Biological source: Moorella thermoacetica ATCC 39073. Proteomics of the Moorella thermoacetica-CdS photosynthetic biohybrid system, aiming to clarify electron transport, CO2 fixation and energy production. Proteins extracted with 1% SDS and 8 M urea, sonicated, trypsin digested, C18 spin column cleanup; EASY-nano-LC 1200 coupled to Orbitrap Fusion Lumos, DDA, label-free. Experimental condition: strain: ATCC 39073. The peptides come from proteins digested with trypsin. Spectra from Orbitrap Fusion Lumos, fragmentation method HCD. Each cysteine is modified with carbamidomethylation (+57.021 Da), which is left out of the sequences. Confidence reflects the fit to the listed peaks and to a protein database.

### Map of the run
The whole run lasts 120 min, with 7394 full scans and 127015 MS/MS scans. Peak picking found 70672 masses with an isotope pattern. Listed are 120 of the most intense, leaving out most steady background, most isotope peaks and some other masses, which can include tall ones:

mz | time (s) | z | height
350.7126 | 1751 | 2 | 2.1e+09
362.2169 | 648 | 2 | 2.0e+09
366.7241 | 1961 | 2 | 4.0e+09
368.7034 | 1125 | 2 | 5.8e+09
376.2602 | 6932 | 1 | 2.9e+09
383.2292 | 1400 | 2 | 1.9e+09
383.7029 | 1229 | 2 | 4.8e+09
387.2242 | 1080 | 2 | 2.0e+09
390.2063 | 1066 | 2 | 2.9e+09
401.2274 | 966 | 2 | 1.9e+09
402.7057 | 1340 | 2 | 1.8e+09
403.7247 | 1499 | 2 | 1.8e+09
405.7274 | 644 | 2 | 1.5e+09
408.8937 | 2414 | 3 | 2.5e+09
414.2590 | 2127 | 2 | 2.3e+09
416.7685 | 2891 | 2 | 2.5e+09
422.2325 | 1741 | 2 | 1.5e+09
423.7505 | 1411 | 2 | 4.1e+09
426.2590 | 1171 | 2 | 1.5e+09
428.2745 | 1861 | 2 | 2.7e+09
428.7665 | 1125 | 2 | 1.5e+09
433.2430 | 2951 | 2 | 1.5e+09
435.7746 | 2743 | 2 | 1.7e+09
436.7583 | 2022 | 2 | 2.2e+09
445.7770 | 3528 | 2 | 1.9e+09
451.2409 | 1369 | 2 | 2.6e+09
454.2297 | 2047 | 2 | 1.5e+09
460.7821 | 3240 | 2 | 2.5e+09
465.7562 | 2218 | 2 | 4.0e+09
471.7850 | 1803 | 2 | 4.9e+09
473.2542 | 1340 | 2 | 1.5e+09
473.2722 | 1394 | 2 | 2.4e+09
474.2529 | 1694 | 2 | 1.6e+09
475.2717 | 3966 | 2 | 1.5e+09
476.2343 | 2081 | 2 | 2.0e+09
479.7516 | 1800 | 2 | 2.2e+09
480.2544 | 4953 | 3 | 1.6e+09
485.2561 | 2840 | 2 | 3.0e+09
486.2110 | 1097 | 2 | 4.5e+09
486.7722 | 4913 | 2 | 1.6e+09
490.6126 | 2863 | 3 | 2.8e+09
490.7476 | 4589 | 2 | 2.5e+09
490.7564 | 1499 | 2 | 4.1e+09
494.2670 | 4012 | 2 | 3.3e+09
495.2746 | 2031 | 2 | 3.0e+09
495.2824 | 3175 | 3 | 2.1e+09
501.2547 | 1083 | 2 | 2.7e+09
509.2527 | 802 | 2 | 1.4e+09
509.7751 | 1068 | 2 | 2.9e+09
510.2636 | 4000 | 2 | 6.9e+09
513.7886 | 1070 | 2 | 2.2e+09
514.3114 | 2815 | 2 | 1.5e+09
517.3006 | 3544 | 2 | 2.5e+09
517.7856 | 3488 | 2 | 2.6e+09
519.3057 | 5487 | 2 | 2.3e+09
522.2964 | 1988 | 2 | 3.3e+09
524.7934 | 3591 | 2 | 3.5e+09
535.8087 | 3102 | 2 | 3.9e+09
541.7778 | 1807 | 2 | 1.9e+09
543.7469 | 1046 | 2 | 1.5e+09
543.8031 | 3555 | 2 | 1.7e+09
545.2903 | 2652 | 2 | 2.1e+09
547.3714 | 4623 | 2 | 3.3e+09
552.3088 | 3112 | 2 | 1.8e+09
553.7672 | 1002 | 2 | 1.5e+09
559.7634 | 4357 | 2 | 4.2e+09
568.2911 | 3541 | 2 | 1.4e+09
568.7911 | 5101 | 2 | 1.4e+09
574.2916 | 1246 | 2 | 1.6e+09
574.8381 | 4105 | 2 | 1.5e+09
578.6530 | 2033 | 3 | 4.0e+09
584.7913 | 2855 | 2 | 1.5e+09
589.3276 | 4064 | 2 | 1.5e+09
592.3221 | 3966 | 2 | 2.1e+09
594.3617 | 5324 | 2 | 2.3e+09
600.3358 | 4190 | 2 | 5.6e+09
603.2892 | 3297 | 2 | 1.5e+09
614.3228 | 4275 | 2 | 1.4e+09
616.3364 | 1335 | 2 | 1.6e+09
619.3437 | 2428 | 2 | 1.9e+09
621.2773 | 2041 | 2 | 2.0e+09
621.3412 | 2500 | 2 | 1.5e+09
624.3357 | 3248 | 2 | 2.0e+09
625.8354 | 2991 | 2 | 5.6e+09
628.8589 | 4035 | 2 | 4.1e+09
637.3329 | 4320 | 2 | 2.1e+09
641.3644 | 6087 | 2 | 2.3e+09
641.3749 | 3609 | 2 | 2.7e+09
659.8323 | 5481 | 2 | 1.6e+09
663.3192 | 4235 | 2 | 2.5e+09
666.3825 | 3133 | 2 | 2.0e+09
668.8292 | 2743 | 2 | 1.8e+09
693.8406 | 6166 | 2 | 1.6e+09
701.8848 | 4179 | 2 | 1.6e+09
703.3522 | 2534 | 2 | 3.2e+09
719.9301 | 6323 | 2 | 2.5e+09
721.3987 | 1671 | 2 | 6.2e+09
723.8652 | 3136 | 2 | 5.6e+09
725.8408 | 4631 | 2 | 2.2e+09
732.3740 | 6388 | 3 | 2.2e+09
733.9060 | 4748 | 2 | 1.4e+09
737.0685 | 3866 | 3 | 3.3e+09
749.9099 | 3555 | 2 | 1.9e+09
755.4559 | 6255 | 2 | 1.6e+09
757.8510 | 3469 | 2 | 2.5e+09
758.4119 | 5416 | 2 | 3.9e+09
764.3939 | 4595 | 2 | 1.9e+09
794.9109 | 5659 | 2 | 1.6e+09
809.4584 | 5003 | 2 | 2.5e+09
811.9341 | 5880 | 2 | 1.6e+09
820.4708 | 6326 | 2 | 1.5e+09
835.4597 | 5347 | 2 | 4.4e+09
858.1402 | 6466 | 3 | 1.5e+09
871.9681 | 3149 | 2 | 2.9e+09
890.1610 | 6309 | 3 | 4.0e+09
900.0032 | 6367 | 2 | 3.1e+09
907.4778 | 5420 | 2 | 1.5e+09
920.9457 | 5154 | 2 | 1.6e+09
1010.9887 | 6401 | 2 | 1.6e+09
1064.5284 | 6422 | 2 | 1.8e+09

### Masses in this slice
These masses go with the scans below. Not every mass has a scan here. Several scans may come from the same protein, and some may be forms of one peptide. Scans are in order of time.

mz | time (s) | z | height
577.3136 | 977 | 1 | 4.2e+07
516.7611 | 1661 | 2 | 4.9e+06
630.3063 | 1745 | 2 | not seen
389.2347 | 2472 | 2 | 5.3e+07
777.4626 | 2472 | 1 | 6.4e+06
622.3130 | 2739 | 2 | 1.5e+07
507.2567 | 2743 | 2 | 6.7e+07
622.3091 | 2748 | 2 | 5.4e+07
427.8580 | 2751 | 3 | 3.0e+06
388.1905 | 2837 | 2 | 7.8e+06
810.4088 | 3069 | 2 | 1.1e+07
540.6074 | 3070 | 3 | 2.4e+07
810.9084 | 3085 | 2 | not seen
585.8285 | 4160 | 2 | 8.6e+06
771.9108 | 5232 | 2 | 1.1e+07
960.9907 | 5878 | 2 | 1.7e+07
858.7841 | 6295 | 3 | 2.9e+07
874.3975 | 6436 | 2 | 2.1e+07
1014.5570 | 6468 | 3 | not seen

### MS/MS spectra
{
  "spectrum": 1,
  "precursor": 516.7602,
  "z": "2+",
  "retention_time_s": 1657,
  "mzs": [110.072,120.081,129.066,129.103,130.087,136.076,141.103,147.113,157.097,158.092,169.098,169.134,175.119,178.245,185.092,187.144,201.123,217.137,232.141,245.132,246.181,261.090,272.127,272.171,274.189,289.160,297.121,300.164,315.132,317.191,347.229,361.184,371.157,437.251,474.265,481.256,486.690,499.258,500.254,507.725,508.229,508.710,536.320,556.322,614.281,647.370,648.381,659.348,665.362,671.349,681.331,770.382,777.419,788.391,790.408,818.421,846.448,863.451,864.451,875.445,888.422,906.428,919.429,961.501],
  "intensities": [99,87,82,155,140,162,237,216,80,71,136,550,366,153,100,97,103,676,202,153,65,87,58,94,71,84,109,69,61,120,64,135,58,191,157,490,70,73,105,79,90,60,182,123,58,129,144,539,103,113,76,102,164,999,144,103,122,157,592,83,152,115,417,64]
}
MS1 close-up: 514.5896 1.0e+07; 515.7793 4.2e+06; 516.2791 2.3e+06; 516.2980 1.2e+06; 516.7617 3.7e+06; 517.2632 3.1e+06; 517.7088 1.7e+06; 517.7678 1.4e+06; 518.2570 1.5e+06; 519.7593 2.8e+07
Leading candidate: IMEGQLEGR
P(correct): 0.99
Source protein: 6,7-dimethyl-8-ribityllumazine synthase (ribH, Q2RK04)
Fragment assignments: [(788.39, "y7"), (217.14, "a2"), (659.35, "y6"), (919.43, "y8"), (175.12, "y1"), (232.14, "y2"), (474.27, "y4"), (245.13, "b2"), (361.18, "y3"), (297.12, "int(EGQ-H2O)"), (770.38, "y7-H2O"), (158.09, "y1-NH3"), (315.13, "int(EGQ)")]

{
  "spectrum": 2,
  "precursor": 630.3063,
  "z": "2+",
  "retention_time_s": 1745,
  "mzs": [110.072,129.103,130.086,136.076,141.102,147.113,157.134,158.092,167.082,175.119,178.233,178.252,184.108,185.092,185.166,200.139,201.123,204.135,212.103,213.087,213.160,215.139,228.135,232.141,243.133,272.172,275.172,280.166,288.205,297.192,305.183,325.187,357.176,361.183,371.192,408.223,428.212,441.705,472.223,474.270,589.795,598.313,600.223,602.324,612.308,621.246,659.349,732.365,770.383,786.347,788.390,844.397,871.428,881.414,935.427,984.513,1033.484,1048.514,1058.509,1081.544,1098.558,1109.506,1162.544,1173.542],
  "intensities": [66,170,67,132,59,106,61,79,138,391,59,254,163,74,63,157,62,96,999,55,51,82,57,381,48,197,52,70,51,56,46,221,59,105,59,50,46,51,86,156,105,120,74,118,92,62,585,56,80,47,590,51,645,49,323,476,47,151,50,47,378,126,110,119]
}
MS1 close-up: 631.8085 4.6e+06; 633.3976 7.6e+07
Relative to scan 1, the neutral mass is about 227.09 Da heavier. Recurring here: that scan's y1, y2, y3, y4, y6 and y7. Shifted by that mass: scan 1's b2 to 472.22 (b4 here).
Leading candidate: PNIM(ox)EGQLEGR
P(correct): 0.99
Source protein: 6,7-dimethyl-8-ribityllumazine synthase (ribH, Q2RK04)
Fragment assignments: [(212.10, "b2"), (871.43, "y8-CH4SO"), (788.39, "y7"), (659.35, "y6"), (984.51, "y9-CH4SO"), (175.12, "y1"), (232.14, "y2"), (1098.56, "y10-CH4SO"), (935.43, "y8"), (325.19, "b3"), (184.11, "a2"), (200.14, "int(NI-CO)"), (474.27, "y4"), (1048.51, "y9"), (602.32, "y5"), (1162.54, "y10"), (361.18, "y3"), (472.22, "b4"), (215.14, "int(LE-CO)"), (770.38, "y7-H2O"), (158.09, "y1-NH3"), (371.19, "int(QLE)"), (228.14, "int(NI)"), (297.19, "a3"), (408.22, "b4-CH4SO"), (881.41, "b8-H2O"), (243.13, "int(LE)"), (786.35, "b7"), (428.21, "int(EGQL)")]

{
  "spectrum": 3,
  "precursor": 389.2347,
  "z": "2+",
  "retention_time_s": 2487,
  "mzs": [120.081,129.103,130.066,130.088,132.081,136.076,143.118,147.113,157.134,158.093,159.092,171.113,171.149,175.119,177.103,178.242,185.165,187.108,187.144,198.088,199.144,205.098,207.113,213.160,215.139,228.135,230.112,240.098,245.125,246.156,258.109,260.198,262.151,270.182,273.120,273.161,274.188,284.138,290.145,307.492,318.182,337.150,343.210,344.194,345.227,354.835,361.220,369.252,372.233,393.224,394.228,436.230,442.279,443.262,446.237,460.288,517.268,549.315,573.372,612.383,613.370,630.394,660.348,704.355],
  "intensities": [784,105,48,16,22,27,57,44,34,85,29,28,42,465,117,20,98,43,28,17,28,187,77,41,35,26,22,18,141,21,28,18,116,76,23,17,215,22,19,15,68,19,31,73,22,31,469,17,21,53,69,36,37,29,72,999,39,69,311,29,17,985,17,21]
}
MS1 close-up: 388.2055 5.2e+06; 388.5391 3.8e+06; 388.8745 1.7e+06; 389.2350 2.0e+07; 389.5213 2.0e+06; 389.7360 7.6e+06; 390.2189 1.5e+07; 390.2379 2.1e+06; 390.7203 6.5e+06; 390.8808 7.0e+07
Leading candidate: FGIVVSR
P(correct): 0.99
Source protein: 6,7-dimethyl-8-ribityllumazine synthase (ribH, Q2RK04)
Fragment assignments: [(460.29, "y4"), (630.39, "y6"), (120.08, "imm. F"), (361.22, "y3"), (175.12, "y1"), (573.37, "y5"), (205.10, "b2"), (245.13, "y2-NH3"), (177.10, "a2"), (262.15, "y2"), (185.17, "int(IV-CO)"), (158.09, "y1-NH3"), (270.18, "int(GIV)"), (344.19, "y3-NH3"), (318.18, "b3"), (143.12, "int(GI-CO)"), (187.11, "int(VS)"), (171.15, "int(VV-CO)"), (213.16, "int(IV)"), (442.28, "y4-H2O"), (343.21, "y3-H2O"), (443.26, "y4-NH3"), (612.38, "y6-H2O"), (199.14, "int(VV)"), (171.11, "int(GI)"), (369.25, "int(GIVV)"), (613.37, "y6-NH3")]

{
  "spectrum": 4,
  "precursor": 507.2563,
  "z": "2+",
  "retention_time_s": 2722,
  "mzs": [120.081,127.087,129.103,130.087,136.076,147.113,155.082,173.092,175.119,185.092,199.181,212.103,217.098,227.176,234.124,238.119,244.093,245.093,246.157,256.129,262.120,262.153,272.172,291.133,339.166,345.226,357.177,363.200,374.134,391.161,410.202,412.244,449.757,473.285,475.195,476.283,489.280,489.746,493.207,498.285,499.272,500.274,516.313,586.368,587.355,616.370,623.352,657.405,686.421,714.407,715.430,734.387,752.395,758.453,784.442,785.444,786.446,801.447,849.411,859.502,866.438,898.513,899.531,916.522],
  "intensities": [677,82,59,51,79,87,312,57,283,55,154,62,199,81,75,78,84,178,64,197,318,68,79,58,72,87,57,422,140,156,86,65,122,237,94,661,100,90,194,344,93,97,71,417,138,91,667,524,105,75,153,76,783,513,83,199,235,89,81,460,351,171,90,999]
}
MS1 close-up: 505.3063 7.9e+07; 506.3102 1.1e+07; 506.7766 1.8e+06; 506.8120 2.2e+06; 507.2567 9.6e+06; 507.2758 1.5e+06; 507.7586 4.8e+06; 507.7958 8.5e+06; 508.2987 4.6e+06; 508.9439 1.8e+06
Leading candidate: FNEFITSR
P(correct): 0.99
Source protein: 6,7-dimethyl-8-ribityllumazine synthase (ribH, Q2RK04)
Fragment assignments: [(752.40, "y6"), (120.08, "imm. F"), (623.35, "y5"), (476.28, "y4"), (363.20, "y3"), (866.44, "y7"), (262.12, "b2"), (175.12, "y1"), (245.09, "b2-NH3"), (391.16, "b3"), (374.13, "b3-NH3"), (849.41, "y7-NH3"), (734.39, "y6-H2O"), (234.12, "a2"), (262.15, "y2")]
Likely interfering peptide: NPDVAELVR, 2+, precursor 506.77. Ions: b2 212.10, y4 516.31, y5 587.36, y6 686.42, y7 801.45

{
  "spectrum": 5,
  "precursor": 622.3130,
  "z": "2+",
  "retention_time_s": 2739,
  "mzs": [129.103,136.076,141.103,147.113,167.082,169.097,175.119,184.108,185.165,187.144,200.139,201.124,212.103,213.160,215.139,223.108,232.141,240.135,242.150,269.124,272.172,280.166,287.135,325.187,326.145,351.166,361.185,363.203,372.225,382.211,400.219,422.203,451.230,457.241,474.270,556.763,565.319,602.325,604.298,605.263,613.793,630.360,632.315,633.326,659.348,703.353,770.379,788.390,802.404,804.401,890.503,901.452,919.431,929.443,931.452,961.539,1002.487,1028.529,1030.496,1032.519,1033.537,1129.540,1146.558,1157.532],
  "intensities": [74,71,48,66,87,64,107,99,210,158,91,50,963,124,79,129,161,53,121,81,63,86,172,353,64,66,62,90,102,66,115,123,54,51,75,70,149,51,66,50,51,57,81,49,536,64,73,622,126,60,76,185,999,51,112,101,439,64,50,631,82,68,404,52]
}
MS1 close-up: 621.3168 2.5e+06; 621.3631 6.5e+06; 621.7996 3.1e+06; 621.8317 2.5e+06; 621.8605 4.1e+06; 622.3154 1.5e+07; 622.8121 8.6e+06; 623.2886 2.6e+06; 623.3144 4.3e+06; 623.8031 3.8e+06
Compared with scan 2, this peptide measures about 15.99 Da lighter. The peaks in common include that scan's b3, y1, y2, y3, y4, y5, y6 and y7. Shifted by that mass: scan 2's y8 to 919.43, y9 to 1032.52, y10 to 1146.56.
Leading candidate: PNIMEGQLEGR
P(correct): 0.90
Source protein: 6,7-dimethyl-8-ribityllumazine synthase (ribH, Q2RK04)
Fragment assignments: [(919.43, "y8"), (212.10, "b2"), (1032.52, "y9"), (788.39, "y7"), (659.35, "y6"), (1146.56, "y10"), (325.19, "b3"), (232.14, "y2"), (175.12, "y1"), (184.11, "a2"), (474.27, "y4"), (770.38, "y7-H2O"), (1129.54, "y10-NH3"), (361.19, "y3"), (602.33, "y5"), (457.24, "y4-NH3"), (613.79, "prec-NH3++")]
Likely interfering peptide: IQAEGDEAVGVR, 2+, precursor 622.32. Ions: b2 242.15, y6 630.36, y8 802.40, y9 931.45, y10 1002.49

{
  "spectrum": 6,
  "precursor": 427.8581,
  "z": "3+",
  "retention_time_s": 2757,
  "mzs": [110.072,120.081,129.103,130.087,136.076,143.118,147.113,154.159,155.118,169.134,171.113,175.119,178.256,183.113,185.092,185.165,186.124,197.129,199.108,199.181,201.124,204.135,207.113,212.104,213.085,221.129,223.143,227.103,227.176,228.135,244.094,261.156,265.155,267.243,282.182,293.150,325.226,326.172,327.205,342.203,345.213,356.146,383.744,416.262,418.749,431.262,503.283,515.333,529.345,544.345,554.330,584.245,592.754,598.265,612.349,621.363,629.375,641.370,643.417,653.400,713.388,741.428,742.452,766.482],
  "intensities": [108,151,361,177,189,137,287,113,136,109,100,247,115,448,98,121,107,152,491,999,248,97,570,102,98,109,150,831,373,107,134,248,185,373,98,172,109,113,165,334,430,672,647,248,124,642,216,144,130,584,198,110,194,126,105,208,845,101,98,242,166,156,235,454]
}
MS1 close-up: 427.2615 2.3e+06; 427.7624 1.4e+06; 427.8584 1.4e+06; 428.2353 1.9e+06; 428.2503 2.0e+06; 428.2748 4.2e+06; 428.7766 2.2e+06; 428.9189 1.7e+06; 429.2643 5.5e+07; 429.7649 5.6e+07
Leading candidate: no peptide assigned

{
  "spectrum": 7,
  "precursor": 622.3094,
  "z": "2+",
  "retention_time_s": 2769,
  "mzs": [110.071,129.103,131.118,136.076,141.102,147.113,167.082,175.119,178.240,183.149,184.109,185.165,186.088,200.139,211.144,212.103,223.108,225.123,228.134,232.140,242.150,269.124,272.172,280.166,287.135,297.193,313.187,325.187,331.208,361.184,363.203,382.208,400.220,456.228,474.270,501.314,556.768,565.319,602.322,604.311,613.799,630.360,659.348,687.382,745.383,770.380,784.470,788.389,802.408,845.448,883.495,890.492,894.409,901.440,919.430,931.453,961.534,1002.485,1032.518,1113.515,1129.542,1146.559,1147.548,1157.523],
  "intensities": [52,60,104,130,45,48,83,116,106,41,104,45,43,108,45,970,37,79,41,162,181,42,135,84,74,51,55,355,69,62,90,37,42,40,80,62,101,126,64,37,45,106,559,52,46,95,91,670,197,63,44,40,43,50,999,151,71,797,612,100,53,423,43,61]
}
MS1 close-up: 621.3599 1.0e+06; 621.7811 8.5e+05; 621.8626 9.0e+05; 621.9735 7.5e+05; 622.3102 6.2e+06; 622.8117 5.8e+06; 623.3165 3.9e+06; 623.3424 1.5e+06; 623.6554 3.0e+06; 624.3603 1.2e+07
Same precursor as scan 5 and at about the same time. The peaks in common include that scan's y3, y4, y5, y6, y7, y8, y9 and y10.
Leading candidate: PNIMEGQLEGR
P(correct): 0.99
Source protein: 6,7-dimethyl-8-ribityllumazine synthase (ribH, Q2RK04)
Fragment assignments: [(919.43, "y8"), (212.10, "b2"), (788.39, "y7"), (1032.52, "y9"), (659.35, "y6"), (1146.56, "y10"), (325.19, "b3"), (232.14, "y2"), (175.12, "y1"), (200.14, "int(NI-CO)"), (184.11, "a2"), (770.38, "y7-H2O"), (474.27, "y4"), (602.32, "y5"), (361.18, "y3"), (1129.54, "y10-NH3"), (297.19, "a3"), (613.80, "prec-NH3++"), (186.09, "int(GQ)"), (228.13, "int(NI)"), (456.23, "b4")]
Likely interfering peptide: IQAEGDEAVGVR, 2+, precursor 622.32. Ions: b2 242.15, b3 313.19, y3 331.21, y5 501.31, y6 630.36, y7 745.38, y8 802.41, y9 931.45, y10 1002.49

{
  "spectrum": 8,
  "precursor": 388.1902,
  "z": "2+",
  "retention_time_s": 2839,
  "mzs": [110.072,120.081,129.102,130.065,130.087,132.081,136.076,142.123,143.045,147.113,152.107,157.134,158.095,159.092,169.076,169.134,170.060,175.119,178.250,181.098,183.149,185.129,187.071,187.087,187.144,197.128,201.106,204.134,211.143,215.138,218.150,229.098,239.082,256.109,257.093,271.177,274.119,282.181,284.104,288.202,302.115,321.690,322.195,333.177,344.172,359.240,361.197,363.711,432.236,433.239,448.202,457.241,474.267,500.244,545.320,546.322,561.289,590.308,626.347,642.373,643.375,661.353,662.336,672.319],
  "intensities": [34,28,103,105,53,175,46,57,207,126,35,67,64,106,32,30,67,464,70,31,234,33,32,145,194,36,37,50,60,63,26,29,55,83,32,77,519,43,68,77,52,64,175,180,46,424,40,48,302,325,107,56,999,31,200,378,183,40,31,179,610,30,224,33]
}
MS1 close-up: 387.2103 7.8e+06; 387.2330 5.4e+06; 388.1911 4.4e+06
Leading candidate: (ac)-MAGDAIR
P(correct): 0.25
Not ruled out: another sequence or form 0.75
Source protein: Uncharacterized protein (Maut_02922, A0AAC9MW36, Neomoorella thermoacetica), if the peptide is right
Fragment assignments: [(474.27, "y4"), (274.12, "a3"), (175.12, "y1"), (359.24, "y3"), (288.20, "y2"), (271.18, "y2-NH3"), (284.10, "b3-H2O"), (158.10, "y1-NH3"), (457.24, "y4-NH3"), (302.12, "b3")]

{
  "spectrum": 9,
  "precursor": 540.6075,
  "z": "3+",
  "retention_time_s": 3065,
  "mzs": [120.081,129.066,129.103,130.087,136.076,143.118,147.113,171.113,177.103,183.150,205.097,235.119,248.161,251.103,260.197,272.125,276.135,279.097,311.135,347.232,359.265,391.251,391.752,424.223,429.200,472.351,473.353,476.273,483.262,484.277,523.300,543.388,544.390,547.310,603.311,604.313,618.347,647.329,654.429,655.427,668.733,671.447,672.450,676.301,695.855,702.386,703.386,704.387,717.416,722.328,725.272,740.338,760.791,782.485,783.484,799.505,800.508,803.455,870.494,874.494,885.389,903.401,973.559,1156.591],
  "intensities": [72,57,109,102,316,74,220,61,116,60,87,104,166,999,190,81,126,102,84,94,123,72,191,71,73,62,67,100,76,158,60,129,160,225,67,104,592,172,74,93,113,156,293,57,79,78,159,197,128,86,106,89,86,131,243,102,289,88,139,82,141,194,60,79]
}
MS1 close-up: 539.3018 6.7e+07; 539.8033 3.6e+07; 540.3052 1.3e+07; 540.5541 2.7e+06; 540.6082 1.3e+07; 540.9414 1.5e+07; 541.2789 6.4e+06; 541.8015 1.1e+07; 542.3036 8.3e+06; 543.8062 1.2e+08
Leading candidate: GATPHFEYVAAEVTK
P(correct): 0.99
Source protein: 6,7-dimethyl-8-ribityllumazine synthase (ribH, Q2RK04)
Fragment assignments: [(618.35, "y6"), (136.08, "imm. Y"), (547.31, "y5"), (147.11, "y1"), (903.40, "b8"), (647.33, "y11++"), (248.16, "y2"), (885.39, "b8-H2O"), (717.42, "y7"), (129.10, "y1-H2O"), (130.09, "y1-NH3"), (476.27, "y4"), (347.23, "y3"), (740.34, "b7"), (722.33, "b7-H2O"), (272.13, "int(AAE)"), (695.86, "y12++"), (1156.59, "y10"), (120.08, "imm. F"), (129.07, "b2")]
Likely interfering peptide: DYQQALVIK, 2+, precursor 539.30. Ions: y2 260.20, b2 279.10, y3 359.27, y4 472.35, y5 543.39, y6 671.45, y7 799.51

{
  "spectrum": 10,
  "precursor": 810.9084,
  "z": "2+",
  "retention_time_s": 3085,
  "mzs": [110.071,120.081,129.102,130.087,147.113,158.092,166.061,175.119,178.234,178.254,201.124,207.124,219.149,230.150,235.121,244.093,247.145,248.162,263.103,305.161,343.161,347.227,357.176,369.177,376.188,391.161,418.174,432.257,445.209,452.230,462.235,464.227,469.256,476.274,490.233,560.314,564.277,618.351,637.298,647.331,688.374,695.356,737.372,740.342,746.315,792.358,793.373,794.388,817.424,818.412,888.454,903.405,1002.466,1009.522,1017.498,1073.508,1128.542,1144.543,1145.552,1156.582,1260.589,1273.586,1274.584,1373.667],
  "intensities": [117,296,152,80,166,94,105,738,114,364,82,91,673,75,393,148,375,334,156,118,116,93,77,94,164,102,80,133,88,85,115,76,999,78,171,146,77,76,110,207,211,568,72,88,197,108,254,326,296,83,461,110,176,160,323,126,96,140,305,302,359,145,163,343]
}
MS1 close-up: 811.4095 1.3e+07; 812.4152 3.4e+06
Leading candidate: GATPHFEYVAAEVTK as its M+1 isotope
P(correct): 0.99
Source protein: 6,7-dimethyl-8-ribityllumazine synthase (ribH, Q2RK04)
Fragment assignments: [(1373.67, "y12-NH3"), (248.16, "y2"), (1145.55, "b11 M+1"), (1156.58, "y10"), (120.08, "imm. F"), (647.33, "y11++"), (1002.47, "b9"), (147.11, "y1"), (1274.58, "b12 M+1"), (1009.52, "y9"), (129.10, "y1-H2O"), (1273.59, "b12"), (1144.54, "b11"), (1073.51, "b10"), (110.07, "imm. H"), (637.30, "b12++"), (903.41, "b8"), (347.23, "y3"), (740.34, "b7"), (130.09, "y1-NH3"), (476.27, "y4"), (464.23, "b5"), (618.35, "y6"), (230.15, "y2-H2O"), (737.37, "y13-H2O++")]

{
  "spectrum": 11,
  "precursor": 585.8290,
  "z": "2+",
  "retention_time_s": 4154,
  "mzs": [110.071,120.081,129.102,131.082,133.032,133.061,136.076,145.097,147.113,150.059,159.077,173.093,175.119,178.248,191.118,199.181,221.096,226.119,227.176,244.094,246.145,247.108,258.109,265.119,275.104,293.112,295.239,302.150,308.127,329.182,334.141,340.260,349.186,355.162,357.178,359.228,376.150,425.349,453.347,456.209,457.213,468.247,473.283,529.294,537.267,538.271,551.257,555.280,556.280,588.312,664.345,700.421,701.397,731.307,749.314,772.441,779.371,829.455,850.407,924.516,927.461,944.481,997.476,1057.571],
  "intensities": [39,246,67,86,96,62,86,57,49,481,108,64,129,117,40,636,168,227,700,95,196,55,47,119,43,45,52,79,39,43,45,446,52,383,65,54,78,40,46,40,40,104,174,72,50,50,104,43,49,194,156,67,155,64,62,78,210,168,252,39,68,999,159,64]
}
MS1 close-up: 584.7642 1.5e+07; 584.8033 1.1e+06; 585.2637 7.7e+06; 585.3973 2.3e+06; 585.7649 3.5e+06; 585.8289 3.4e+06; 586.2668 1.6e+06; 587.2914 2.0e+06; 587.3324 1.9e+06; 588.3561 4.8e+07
Leading candidate: LLDGALDALNR
P(correct): 0.99
Source protein: 6,7-dimethyl-8-ribityllumazine synthase (ribH, Q2RK04)
Fragment assignments: [(944.48, "y9"), (227.18, "b2"), (199.18, "a2"), (588.31, "y5"), (473.28, "y4"), (829.46, "y8"), (701.40, "y6"), (175.12, "y1"), (244.09, "int(DGA)"), (772.44, "y7"), (927.46, "y9-NH3"), (357.18, "int(LDGA)"), (1057.57, "y10")]

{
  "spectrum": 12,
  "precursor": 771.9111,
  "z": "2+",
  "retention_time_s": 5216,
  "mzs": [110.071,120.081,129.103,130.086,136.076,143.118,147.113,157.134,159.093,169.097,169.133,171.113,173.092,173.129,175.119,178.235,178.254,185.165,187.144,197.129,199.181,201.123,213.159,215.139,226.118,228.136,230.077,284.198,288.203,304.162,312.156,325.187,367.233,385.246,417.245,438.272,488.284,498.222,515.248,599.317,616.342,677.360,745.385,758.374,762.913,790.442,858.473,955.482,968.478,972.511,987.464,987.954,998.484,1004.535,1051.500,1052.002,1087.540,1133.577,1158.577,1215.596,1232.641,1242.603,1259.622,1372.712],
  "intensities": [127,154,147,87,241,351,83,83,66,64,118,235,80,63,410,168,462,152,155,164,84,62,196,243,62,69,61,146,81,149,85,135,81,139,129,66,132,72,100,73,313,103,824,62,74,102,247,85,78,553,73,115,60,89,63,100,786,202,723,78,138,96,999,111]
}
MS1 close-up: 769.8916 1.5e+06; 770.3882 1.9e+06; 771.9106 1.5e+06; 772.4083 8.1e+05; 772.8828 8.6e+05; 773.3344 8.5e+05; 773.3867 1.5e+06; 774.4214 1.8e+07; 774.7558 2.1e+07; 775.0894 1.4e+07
Leading candidate: GLITADNIEQAIER
P(correct): 0.99
Source protein: 6,7-dimethyl-8-ribityllumazine synthase (ribH, Q2RK04)
Fragment assignments: [(1259.62, "y11"), (745.39, "y6"), (1087.54, "y9"), (1158.58, "y10"), (972.51, "y8"), (175.12, "y1"), (143.12, "a2"), (616.34, "y5"), (858.47, "y7"), (215.14, "int(IT)"), (171.11, "b2"), (197.13, "int(IT-H2O)"), (187.14, "int(IT-CO)"), (304.16, "y2"), (284.20, "b3"), (385.25, "b4"), (488.28, "y4"), (417.25, "y3"), (1372.71, "y12"), (1242.60, "y11-NH3"), (955.48, "y8-NH3"), (367.23, "b4-H2O"), (173.09, "int(TA)"), (762.91, "prec-H2O++"), (599.32, "y5-NH3"), (228.14, "int(NI)"), (438.27, "b5-H2O"), (230.08, "int(DN)")]

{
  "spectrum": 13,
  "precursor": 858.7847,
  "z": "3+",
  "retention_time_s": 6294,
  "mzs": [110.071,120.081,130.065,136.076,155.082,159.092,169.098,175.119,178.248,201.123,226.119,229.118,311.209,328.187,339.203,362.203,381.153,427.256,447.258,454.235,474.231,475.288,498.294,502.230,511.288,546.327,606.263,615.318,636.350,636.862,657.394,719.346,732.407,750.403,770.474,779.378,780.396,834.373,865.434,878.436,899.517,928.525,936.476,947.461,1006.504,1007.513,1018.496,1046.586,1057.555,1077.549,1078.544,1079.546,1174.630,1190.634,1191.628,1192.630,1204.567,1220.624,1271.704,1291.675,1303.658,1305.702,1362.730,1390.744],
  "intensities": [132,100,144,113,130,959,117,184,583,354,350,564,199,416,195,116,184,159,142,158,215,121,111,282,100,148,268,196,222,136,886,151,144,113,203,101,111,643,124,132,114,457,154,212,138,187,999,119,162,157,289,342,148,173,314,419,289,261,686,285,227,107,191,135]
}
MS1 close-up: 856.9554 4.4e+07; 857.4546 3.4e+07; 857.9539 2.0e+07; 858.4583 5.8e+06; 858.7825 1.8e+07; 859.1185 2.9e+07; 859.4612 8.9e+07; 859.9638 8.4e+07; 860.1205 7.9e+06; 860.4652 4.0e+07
Leading candidate: HGADPGAIDIAWVPGAFEIPLTAQK
P(correct): 0.99
Source protein: 6,7-dimethyl-8-ribityllumazine synthase (ribH, Q2RK04)
Fragment assignments: [(1018.50, "b11"), (159.09, "imm. W"), (657.39, "y6"), (1271.70, "y12"), (834.37, "b9"), (226.12, "int(PGA)"), (1204.57, "b12"), (502.23, "int(PGAFE)"), (606.26, "b7"), (1303.66, "b13"), (636.35, "y12++"), (474.23, "b10++"), (947.46, "b10"), (770.47, "y7"), (615.32, "int(PGAFEI)"), (339.20, "int(PGAI)"), (381.15, "b4"), (1190.63, "y23++"), (719.35, "b8"), (1174.63, "y11"), (447.26, "y4"), (110.07, "imm. H"), (155.08, "int(PG)"), (1046.59, "y9"), (899.52, "y8"), (511.29, "int(PLTAQ)"), (120.08, "imm. F")]
Likely interfering peptide: DLVVAYEPVWAIGTGK, 2+, precursor 859.46. Ions: b2 229.12, b3 328.19, y4 362.20, b4 427.26, y5 475.29, b5 498.29, y6 546.33, y7 732.41, y9 928.53, y11 1220.62, y12 1291.68, y13 1390.74

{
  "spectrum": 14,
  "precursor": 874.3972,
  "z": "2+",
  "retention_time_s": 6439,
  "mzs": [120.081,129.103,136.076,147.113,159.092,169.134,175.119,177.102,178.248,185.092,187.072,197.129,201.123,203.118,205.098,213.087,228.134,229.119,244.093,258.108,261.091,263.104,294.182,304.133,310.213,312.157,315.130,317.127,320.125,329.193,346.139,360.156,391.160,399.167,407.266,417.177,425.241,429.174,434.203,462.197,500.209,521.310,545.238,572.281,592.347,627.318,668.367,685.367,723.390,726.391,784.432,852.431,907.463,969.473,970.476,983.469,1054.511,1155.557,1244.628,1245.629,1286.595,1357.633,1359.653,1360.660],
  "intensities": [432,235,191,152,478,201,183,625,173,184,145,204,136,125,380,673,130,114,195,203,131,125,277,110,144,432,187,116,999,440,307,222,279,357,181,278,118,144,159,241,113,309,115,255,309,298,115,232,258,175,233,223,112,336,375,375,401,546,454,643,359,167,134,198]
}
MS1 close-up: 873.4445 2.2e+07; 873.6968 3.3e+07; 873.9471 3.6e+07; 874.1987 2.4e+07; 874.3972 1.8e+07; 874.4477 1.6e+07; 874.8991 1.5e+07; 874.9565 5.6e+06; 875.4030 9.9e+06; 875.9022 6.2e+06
Leading candidate: GFDAAMTAMEMANLFK
P(correct): 0.99
Source protein: 6,7-dimethyl-8-ribityllumazine synthase (ribH, Q2RK04)
Fragment assignments: [(320.13, "b3"), (177.10, "a2"), (1155.56, "y10"), (120.08, "imm. F"), (1054.51, "y9"), (205.10, "b2"), (983.47, "y8"), (1286.60, "y11"), (521.31, "y4"), (592.35, "y5"), (391.16, "b4"), (294.18, "y2"), (723.39, "y6"), (462.20, "b5"), (129.10, "y1-H2O"), (852.43, "y7"), (258.11, "int(DAA)"), (407.27, "y3"), (1357.63, "y12"), (434.20, "a5"), (147.11, "y1"), (317.13, "int(MAN)"), (304.13, "int(AMT)")]

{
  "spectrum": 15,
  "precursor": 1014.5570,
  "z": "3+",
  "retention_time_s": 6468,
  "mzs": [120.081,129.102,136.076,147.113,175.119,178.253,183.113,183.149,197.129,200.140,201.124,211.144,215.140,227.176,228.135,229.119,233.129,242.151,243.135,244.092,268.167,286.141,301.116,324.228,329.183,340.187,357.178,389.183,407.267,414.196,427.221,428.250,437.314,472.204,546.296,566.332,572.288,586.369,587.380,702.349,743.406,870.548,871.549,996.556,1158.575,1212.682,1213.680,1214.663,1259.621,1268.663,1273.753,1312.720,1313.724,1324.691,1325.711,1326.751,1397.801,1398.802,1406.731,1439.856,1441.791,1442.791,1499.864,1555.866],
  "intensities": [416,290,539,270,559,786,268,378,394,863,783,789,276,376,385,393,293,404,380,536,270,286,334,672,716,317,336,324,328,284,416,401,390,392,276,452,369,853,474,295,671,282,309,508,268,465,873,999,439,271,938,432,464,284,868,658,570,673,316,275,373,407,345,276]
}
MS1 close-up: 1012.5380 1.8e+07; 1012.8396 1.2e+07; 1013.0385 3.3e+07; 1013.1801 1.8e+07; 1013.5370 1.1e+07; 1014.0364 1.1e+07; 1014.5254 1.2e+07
Leading candidate: GIAQVSLNSGVPVIYGLITADNIEQAIER as its M+1 isotope
P(correct): 0.35
Not ruled out: LLSSDVNFKNLGLVIIDEEQRFGVAHK 0.20; another sequence or form 0.45
Source protein: 6,7-dimethyl-8-ribityllumazine synthase (ribH, Q2RK04), if the peptide is right
Fragment assignments for the leading candidate: [(743.41, "y13++"), (175.12, "y1"), (136.08, "imm. Y"), (1259.62, "y11"), (242.15, "b3"), (1555.87, "b16"), (1158.58, "y10")]

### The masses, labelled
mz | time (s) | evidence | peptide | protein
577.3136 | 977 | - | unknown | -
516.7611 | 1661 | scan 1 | IMEGQLEGR | ribH
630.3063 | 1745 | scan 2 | PNIM(ox)EGQLEGR | ribH
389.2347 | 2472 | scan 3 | FGIVVSR | ribH
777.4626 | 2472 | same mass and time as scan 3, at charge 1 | FGIVVSR | ribH
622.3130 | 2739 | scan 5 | PNIMEGQLEGR | ribH
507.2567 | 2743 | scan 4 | FNEFITSR | ribH
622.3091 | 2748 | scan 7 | PNIMEGQLEGR | ribH
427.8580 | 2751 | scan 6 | unknown | -
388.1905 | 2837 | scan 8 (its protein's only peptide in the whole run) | (ac)-MAGDAIR (only a guess) | Uncharacterized protein (A0AAC9MW36), if the peptide is right (rests on one peptide)
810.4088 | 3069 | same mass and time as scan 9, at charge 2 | GATPHFEYVAAEVTK | ribH
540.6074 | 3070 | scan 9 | GATPHFEYVAAEVTK | ribH
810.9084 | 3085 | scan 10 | GATPHFEYVAAEVTK as its M+1 isotope | ribH
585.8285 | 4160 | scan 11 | LLDGALDALNR | ribH
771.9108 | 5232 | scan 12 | GLITADNIEQAIER | ribH
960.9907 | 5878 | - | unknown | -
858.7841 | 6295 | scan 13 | HGADPGAIDIAWVPGAFEIPLTAQK | ribH
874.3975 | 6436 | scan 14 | GFDAAMTAMEMANLFK | ribH
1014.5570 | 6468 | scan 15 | GIAQVSLNSGVPVIYGLITADNIEQAIER as its M+1 isotope (only a guess) | ribH, if the peptide is right

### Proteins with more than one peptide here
- Scans 1, 2, 3, 4, 5, 7, 9, 10, 11, 12, 13 and 14: 9 peptides of 6,7-dimethyl-8-ribityllumazine synthase (ribH, Q2RK04). These scans cover residues 2-12, 16-66, 84-98, 114-127 and 136-151 of its 155 residues. Scan 15 may belong here too.